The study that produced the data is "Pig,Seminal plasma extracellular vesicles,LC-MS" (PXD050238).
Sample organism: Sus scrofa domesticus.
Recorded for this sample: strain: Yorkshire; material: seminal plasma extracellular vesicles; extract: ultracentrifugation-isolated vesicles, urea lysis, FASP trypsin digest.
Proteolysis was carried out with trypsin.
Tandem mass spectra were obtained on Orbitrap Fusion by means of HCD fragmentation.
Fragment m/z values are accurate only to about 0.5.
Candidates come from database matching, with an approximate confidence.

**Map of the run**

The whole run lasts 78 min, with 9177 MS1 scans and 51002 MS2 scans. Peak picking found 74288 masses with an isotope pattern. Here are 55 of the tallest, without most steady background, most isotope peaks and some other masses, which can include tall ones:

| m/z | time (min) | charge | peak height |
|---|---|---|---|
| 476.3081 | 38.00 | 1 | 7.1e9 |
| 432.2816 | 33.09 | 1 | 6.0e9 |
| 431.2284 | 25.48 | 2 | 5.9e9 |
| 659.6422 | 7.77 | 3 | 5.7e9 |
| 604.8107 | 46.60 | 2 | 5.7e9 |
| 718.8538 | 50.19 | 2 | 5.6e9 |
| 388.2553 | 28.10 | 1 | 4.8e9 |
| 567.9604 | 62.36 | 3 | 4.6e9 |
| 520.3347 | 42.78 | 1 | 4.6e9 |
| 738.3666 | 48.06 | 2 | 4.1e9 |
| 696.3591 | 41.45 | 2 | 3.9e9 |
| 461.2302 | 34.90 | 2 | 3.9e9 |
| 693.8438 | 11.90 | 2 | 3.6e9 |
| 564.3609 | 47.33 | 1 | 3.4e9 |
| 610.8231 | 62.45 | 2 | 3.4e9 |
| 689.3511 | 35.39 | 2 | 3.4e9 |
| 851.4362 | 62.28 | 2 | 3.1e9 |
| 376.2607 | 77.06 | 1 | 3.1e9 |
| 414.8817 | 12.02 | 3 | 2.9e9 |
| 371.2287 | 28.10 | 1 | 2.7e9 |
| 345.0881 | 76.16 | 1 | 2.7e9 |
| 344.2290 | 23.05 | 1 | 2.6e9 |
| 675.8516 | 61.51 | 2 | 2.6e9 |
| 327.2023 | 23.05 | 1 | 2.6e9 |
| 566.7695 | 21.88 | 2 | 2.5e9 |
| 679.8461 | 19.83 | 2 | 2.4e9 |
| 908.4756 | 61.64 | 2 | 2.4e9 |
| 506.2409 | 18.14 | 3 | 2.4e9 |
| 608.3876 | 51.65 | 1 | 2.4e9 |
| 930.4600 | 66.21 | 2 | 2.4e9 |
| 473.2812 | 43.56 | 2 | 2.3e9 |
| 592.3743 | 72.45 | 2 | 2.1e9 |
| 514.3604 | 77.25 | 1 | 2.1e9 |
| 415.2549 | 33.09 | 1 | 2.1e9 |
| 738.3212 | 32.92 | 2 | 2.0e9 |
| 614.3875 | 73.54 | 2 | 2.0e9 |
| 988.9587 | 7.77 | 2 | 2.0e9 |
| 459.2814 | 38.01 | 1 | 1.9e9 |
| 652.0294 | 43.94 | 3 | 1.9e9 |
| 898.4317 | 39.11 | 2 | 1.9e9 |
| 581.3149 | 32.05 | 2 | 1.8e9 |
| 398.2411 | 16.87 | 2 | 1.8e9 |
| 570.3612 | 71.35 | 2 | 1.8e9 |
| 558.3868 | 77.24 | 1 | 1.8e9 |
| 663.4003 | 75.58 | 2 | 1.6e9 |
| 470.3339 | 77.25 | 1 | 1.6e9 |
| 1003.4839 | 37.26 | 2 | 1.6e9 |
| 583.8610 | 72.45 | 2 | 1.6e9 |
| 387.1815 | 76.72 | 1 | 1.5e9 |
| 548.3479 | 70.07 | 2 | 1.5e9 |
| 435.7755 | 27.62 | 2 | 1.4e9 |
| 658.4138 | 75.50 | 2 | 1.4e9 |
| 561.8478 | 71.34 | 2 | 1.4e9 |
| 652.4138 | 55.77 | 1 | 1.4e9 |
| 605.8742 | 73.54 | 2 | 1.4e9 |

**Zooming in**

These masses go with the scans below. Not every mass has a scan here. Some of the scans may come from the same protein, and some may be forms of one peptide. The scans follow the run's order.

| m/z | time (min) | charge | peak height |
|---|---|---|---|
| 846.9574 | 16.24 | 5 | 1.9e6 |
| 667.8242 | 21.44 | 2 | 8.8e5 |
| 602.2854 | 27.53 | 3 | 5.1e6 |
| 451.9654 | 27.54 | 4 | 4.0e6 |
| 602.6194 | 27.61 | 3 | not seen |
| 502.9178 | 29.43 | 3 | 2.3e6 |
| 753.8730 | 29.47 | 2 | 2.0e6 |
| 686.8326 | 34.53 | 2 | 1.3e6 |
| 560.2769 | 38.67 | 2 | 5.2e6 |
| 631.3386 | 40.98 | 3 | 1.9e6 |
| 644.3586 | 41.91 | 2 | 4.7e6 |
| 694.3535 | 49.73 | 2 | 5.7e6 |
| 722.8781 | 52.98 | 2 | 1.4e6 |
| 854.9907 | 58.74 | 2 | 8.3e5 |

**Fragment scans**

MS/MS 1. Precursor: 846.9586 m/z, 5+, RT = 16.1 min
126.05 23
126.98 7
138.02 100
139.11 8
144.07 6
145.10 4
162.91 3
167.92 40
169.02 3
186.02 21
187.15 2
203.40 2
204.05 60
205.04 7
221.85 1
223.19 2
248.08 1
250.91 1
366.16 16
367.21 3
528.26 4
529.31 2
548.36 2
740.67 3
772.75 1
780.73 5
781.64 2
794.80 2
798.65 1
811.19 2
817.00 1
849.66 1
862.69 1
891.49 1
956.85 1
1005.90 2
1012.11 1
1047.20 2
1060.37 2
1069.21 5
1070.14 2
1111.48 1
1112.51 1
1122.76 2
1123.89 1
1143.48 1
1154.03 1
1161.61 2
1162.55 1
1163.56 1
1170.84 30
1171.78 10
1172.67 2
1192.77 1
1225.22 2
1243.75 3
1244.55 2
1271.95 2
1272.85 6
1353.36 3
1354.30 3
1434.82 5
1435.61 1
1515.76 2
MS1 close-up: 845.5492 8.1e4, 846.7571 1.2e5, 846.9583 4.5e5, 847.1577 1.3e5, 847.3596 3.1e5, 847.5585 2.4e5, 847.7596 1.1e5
Best match: unassigned

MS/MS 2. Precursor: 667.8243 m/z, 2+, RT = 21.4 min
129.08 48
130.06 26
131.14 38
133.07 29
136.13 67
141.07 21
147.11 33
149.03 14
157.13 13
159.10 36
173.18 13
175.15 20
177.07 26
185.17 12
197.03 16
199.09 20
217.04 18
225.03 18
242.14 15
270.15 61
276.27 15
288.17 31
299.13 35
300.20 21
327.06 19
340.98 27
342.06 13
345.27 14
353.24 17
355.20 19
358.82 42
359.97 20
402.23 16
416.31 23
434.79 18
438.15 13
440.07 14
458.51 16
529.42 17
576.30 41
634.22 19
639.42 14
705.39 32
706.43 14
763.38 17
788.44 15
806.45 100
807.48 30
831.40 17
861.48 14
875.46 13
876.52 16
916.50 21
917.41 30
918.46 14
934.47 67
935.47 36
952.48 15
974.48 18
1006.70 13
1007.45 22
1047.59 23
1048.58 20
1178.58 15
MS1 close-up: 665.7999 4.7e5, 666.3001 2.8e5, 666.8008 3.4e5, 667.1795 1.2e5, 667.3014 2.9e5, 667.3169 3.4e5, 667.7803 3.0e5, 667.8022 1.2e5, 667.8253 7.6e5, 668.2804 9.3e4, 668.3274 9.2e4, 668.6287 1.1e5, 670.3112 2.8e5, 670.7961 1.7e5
Best match: ASELQTEC[Carbamidomethyl]AGLR [99%]
Protein: Fibrinogen C-terminal domain-containing protein (A0A8D1LLD7)
Fragment annotation: a2 = 131.14 | b2-H2O = 141.07 | y1-H2O = 157.13 | b2 = 159.10 | y1 = 175.15 | b3-H2O or y2-H2O = 270.15 | b3 or y2 = 288.17 | y3 = 345.27 | y6²⁺ = 353.24 | y4 = 416.31 | b5 = 529.42 | y5 = 576.30 | y6 = 705.39 | y6 M+1 = 706.43 | y7-H2O = 788.44 | y7 = 806.45 | y7 M+1 = 807.48 | y8-H2O = 916.50 | y8 = 934.47 | y8 M+1 = 935.47 | y9 = 1047.59

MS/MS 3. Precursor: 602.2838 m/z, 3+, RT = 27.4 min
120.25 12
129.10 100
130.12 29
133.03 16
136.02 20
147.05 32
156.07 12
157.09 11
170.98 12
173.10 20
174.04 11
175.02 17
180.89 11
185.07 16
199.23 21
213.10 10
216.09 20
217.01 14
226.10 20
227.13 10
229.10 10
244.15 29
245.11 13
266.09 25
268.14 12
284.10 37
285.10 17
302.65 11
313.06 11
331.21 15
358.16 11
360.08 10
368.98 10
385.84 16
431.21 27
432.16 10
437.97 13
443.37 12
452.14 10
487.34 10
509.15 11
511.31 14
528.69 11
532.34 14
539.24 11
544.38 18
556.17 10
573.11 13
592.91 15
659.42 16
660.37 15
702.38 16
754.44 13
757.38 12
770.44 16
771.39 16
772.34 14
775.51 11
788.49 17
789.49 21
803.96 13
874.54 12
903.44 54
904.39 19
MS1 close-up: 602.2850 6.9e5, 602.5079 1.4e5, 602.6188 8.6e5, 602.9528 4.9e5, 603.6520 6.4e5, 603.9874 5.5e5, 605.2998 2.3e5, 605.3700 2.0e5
Best match: SKDQNESLDEDLFHK [99%]
Protein: PH domain-containing protein (A0A4X1UEJ1)
Fragment annotation: F immonium = 120.25 | y1-H2O = 129.10 | y1 = 147.05 | b2 = 216.09 | y2 = 284.10 | b3 = 331.21 | y3 = 431.21 | y3 M+1 = 432.16 | b8²⁺ or y7²⁺ = 452.14 | y8²⁺ or b9²⁺ = 509.15 | y4 = 544.38 | y5 = 659.42 | b6 = 702.38 | y6-H2O = 770.44 | y6-NH3 or b7-H2O = 771.39 | y6 = 788.49 | b7 = 789.49 | y7 = 903.44 | y7 M+1 = 904.39

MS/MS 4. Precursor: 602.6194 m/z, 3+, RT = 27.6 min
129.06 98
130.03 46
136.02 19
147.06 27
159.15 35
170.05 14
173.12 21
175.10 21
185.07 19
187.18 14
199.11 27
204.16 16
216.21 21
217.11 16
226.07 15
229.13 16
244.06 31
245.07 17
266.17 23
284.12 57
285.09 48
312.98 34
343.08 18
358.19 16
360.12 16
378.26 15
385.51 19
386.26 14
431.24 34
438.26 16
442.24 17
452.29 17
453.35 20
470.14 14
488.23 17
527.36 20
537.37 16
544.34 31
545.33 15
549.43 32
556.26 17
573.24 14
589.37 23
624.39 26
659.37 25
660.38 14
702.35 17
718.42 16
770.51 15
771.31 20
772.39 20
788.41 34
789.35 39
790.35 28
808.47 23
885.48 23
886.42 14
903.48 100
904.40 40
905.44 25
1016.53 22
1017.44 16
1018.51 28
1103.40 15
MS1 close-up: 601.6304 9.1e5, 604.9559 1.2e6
Best match: SKDQNESLDEDLFHK selected as M+1 [99%]
Protein: PH domain-containing protein (A0A4X1UEJ1)
Fragment annotation: y1-H2O = 129.06 | y1 = 147.06 | b2-NH3 = 199.11 | b2 or y3²⁺ = 216.21 | y2-H2O = 266.17 | y2 = 284.12 | y3 = 431.24 | b4-NH3 = 442.24 | y4-NH3 = 527.36 | y4 = 544.34 | b5-NH3 = 556.26 | b5 = 573.24 | y5 = 659.37 | y5 M+1 = 660.38 | b6 = 702.35 | b7-H2O or y6-NH3 = 771.31 | y6 = 788.41 | b7 = 789.35 | y7 = 903.48 | y7 M+1 = 904.40 | y8 = 1016.53 | y9 = 1103.40

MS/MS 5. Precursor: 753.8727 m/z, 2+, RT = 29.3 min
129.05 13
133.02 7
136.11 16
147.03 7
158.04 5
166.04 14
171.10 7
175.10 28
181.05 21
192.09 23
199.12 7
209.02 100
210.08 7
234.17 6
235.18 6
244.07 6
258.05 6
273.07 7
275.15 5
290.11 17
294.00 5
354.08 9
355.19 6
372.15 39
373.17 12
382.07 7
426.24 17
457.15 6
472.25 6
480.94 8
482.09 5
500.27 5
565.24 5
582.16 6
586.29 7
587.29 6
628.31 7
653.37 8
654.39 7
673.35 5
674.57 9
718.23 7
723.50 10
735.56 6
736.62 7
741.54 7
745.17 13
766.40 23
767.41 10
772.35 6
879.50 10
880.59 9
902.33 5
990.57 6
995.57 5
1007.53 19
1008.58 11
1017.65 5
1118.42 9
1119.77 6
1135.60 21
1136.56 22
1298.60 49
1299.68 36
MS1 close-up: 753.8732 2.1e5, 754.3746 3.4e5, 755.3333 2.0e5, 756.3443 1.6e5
Best match: AHYQQLLAYEDR [99%]
Protein: Hexosyltransferase (B3GNT7, A0A8D1GQZ7)
Fragment annotation: Y immonium = 136.11 | y1-NH3 = 158.04 | y1 = 175.10 | a2 = 181.05 | b2-NH3 = 192.09 | b2 = 209.02 | y2-NH3 = 273.07 | y2 = 290.11 | b3-H2O = 354.08 | b3 = 372.15 | b3 M+1 = 373.17 | a4 = 472.25 | b4 = 500.27 | y4-NH3 = 565.24 | y4 = 582.16 | b5 = 628.31 | y5 = 653.37 | parent-H2O²⁺ = 745.17 | y6 = 766.40 | y6 M+1 = 767.41 | y7 = 879.50 | y8-NH3 = 990.57 | y8 = 1007.53 | y8 M+1 = 1008.58 | y9 = 1135.60 | y10 = 1298.60 | y10 M+1 = 1299.68

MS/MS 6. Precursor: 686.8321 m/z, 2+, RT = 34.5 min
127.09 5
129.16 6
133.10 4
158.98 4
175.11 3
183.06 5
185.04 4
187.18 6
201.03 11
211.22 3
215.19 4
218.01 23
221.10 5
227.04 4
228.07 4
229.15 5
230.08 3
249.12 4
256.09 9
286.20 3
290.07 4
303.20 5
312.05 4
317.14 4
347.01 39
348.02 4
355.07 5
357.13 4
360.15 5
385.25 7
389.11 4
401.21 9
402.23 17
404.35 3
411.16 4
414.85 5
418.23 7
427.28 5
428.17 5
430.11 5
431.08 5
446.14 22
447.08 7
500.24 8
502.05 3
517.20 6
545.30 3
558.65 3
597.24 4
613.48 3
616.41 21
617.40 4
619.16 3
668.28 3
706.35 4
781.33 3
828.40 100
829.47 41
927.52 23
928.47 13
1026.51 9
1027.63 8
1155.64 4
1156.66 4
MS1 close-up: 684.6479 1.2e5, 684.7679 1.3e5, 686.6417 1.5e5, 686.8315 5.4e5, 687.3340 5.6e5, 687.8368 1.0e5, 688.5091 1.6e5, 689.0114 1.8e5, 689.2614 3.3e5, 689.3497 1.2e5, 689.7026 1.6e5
Best match: GC[Carbamidomethyl]EVVPDVN[Deamidated]VAGR [99%]
Protein: PH domain-containing protein (A0A4X1UEJ1)
Fragment annotation: y1 = 175.11 | b2-NH3 = 201.03 | b2 = 218.01 | y3-NH3 = 286.20 | y3 = 303.20 | b3 = 347.01 | y4-NH3 = 385.25 | y4 = 402.23 | a4 = 418.23 | b4 = 446.14 | b4 M+1 = 447.08 | y5-NH3 = 500.24 | b5 = 545.30 | y6 = 616.41 | y6 M+1 = 617.40 | y8 = 828.40 | y8 M+1 = 829.47 | y9 = 927.52 | y9 M+1 = 928.47 | y10 = 1026.51 | y11 = 1155.64 | y11 M+1 = 1156.66

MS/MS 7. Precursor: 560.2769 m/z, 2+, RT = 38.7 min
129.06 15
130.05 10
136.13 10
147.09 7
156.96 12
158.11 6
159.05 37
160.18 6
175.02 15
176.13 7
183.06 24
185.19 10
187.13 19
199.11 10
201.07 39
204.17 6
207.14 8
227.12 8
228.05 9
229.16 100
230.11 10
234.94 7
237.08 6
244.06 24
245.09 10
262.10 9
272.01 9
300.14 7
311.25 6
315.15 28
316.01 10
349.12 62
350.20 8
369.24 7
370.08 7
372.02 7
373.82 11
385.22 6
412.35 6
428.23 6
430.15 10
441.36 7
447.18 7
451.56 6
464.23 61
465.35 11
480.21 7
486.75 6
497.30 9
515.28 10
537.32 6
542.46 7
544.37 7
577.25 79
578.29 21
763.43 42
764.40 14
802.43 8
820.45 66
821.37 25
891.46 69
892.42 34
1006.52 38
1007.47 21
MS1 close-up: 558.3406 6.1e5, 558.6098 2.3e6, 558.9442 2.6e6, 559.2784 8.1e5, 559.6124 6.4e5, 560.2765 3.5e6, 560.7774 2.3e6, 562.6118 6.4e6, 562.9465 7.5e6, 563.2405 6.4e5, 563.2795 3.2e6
Best match: LN[Deamidated]AGWLDSSR [99%]
Protein: PH domain-containing protein (A0A4X1UEJ1)
Fragment annotation: W immonium = 159.05 | y1 = 175.02 | a2 = 201.07 | b2 = 229.16 | y2-H2O = 244.06 | y2 = 262.10 | b3 = 300.14 | y3 = 349.12 | y3 M+1 = 350.20 | y4-NH3 = 447.18 | y4 = 464.23 | y4 M+1 = 465.35 | a5 = 515.28 | y5 = 577.25 | y5 M+1 = 578.29 | y6 = 763.43 | y6 M+1 = 764.40 | y7-H2O = 802.43 | y7 = 820.45 | y7 M+1 = 821.37 | y8 = 891.46 | y8 M+1 = 892.42 | y9 = 1006.52 | y9 M+1 = 1007.47

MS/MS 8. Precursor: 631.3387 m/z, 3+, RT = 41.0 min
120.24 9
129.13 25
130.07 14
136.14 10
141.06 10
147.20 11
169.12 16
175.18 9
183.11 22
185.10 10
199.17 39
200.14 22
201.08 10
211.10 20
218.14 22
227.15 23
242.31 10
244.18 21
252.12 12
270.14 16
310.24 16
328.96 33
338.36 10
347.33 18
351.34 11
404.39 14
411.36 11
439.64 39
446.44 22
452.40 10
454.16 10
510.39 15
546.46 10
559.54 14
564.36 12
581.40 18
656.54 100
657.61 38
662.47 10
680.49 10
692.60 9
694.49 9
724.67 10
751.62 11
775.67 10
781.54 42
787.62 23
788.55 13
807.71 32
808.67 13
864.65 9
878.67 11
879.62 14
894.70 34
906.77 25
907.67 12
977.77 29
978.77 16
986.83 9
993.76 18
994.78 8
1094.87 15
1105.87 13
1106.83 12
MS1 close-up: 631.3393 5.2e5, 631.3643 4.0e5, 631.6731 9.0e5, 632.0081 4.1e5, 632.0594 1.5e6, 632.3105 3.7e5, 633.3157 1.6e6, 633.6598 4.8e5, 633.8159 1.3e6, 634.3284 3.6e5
Best match: ILEAHQN[Deamidated]VAQMPLVEAK [95%]; alternatively ILEAHQ[Deamidated]NVAQMPLVEAK [5%]
Protein: PH domain-containing protein (A0A4X1UEJ1)
Fragment annotation for the first candidate: y1 = 147.20 | a2 = 199.17 | y2 = 218.14 | b2 = 227.15 | y6²⁺ = 328.96 | b3-H2O = 338.36 | y3 = 347.33 | b7²⁺ = 404.39 | y4 = 446.44 | b8²⁺ = 454.16 | b5-H2O = 546.46 | y5 = 559.54 | b5 = 564.36 | y6 = 656.54 | y6 M+1 = 657.61 | b6 = 692.60 | y7 = 787.62 | y7 M+1 = 788.55 | b7 = 807.71 | b7 M+1 = 808.67 | b8 = 906.77 | b8 M+1 = 907.67 | b9 = 977.77 | b9 M+1 = 978.77 | y9 = 986.83 | b10 = 1105.87

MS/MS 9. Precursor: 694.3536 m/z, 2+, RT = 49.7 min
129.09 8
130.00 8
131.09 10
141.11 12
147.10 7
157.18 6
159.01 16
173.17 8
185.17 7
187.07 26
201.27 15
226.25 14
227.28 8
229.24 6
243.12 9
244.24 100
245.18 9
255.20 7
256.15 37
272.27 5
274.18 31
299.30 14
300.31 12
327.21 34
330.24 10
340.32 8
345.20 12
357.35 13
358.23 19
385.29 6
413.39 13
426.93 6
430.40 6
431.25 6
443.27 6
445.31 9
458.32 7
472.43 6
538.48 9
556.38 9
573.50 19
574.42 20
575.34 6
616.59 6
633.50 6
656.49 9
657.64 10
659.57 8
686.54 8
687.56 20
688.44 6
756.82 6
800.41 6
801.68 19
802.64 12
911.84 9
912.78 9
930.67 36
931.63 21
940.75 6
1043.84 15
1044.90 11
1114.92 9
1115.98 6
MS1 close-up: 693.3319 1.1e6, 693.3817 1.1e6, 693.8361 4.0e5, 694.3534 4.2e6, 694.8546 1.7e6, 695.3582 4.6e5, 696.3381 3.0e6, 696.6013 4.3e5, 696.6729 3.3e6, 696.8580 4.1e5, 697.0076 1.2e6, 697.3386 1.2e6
Best match: ADSALEDITDIPK [99%]
Protein: PH domain-containing protein (A0A4X1UEJ1)
Fragment annotation: y1-H2O = 129.09 | y1 = 147.10 | a2 = 159.01 | b2 = 187.07 | y2-H2O = 226.25 | y2 = 244.24 | b3-H2O = 256.15 | b3 = 274.18 | b4-H2O = 327.21 | y3-NH3 = 340.32 | b4 = 345.20 | y3 = 357.35 | a5 = 430.40 | b5 = 458.32 | y4 = 472.43 | y5-NH3 = 556.38 | y5 = 573.50 | y6 = 686.54 | y7 = 801.68 | y7 M+1 = 802.64 | y8 = 930.67 | y8 M+1 = 931.63 | y9 = 1043.84 | y9 M+1 = 1044.90 | y10 = 1114.92 | y10 M+1 = 1115.98

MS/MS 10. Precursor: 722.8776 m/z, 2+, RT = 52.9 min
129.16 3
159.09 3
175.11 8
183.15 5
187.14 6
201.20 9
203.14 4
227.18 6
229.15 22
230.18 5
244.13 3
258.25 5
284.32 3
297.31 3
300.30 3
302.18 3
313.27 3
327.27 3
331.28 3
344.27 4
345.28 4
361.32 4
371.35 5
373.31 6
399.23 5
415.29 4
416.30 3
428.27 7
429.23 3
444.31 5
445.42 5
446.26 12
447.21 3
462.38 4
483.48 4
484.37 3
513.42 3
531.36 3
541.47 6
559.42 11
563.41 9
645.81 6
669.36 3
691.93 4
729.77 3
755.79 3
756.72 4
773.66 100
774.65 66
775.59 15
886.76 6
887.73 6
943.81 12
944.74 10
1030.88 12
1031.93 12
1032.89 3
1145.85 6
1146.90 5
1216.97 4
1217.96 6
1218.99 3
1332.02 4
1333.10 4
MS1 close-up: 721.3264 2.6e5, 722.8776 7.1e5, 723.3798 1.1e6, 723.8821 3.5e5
Best match: IDAN[Deamidated]SGIPITTWR [98%]
Protein: PH domain-containing protein (A0A4X1UEJ1)
Fragment annotation: y1 = 175.11 | a2 = 201.20 | b2 = 229.15 | b3 = 300.30 | y2 = 361.32 | b4 = 415.29 | y3 = 462.38 | b6-H2O = 541.47 | b6 = 559.42 | y4 = 563.41 | y6-NH3 = 756.72 | y6 = 773.66 | y7 = 886.76 | y8 = 943.81 | y9 = 1030.88 | y10 = 1145.85 | y10 M+1 = 1146.90 | y11 = 1216.97 | y12 = 1332.02 | y12 M+1 = 1333.10

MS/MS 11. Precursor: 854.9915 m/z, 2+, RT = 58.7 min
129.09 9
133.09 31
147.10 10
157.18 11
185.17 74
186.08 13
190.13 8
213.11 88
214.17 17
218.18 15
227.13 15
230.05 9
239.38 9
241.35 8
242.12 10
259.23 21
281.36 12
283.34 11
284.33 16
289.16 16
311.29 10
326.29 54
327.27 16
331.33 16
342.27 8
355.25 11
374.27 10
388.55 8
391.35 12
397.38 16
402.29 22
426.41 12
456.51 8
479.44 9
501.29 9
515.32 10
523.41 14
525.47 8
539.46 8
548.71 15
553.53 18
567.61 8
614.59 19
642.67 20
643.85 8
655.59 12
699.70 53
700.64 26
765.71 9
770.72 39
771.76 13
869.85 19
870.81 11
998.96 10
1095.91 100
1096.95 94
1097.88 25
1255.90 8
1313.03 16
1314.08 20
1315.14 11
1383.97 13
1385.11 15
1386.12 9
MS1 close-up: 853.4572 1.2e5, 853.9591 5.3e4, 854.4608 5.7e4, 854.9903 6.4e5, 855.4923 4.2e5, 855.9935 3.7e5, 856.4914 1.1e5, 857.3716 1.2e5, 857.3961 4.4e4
Best match: IVLAGC[Carbamidomethyl]PEVAGPTLLAK [99%]
Protein: trans-L-3-hydroxyproline dehydratase (L3HYPDH, A0A8D1YMA9)
Fragment annotation: y1 = 147.10 | a2 = 185.17 | b2 = 213.11 | y2 = 218.18 | b3 = 326.29 | y3 = 331.33 | b4 = 397.38 | y11-H2O²⁺ = 539.46 | y11²⁺ = 548.71 | b6 = 614.59 | y6 = 642.67 | y6 M+1 = 643.85 | y7 = 699.70 | y7 M+1 = 700.64 | y8 = 770.72 | y8 M+1 = 771.76 | y9 = 869.85 | y9 M+1 = 870.81 | y10 = 998.96 | y11 = 1095.91 | y12 = 1255.90 | y13 = 1313.03 | y14 = 1383.97

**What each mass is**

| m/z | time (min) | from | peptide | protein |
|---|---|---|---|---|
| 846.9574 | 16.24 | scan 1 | not assigned | - |
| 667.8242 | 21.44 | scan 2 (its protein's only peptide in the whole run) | ASELQTEC[Carbamidomethyl]AGLR | Fibrinogen C-terminal domain-containing protein (A0A8D1LLD7) (rests on one peptide) |
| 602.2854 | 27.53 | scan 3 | SKDQNESLDEDLFHK | PH domain-containing protein (A0A4X1UEJ1) |
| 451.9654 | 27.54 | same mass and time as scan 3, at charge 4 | SKDQNESLDEDLFHK | PH domain-containing protein (A0A4X1UEJ1) |
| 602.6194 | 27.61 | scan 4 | SKDQNESLDEDLFHK selected as M+1 | PH domain-containing protein (A0A4X1UEJ1) |
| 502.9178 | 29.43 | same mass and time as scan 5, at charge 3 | AHYQQLLAYEDR | B3GNT7 |
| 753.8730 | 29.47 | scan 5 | AHYQQLLAYEDR | B3GNT7 |
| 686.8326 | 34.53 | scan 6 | GC[Carbamidomethyl]EVVPDVN[Deamidated]VAGR | PH domain-containing protein (A0A4X1UEJ1) |
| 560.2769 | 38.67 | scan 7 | LN[Deamidated]AGWLDSSR | PH domain-containing protein (A0A4X1UEJ1) |
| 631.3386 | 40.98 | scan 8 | ILEAHQN[Deamidated]VAQMPLVEAK (site uncertain) | PH domain-containing protein (A0A4X1UEJ1) |
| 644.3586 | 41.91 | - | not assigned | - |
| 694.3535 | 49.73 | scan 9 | ADSALEDITDIPK | PH domain-containing protein (A0A4X1UEJ1) |
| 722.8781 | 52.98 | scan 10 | IDAN[Deamidated]SGIPITTWR | PH domain-containing protein (A0A4X1UEJ1) |
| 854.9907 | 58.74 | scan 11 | IVLAGC[Carbamidomethyl]PEVAGPTLLAK | L3HYPDH |

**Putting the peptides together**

- Scans 3, 4, 6, 7, 8, 9 and 10: 6 peptides of PH domain-containing protein (A0A4X1UEJ1). These scans cover residues 373-382, 486-498, 549-561, 663-679, 720-732 and 784-798 of its 804 residues.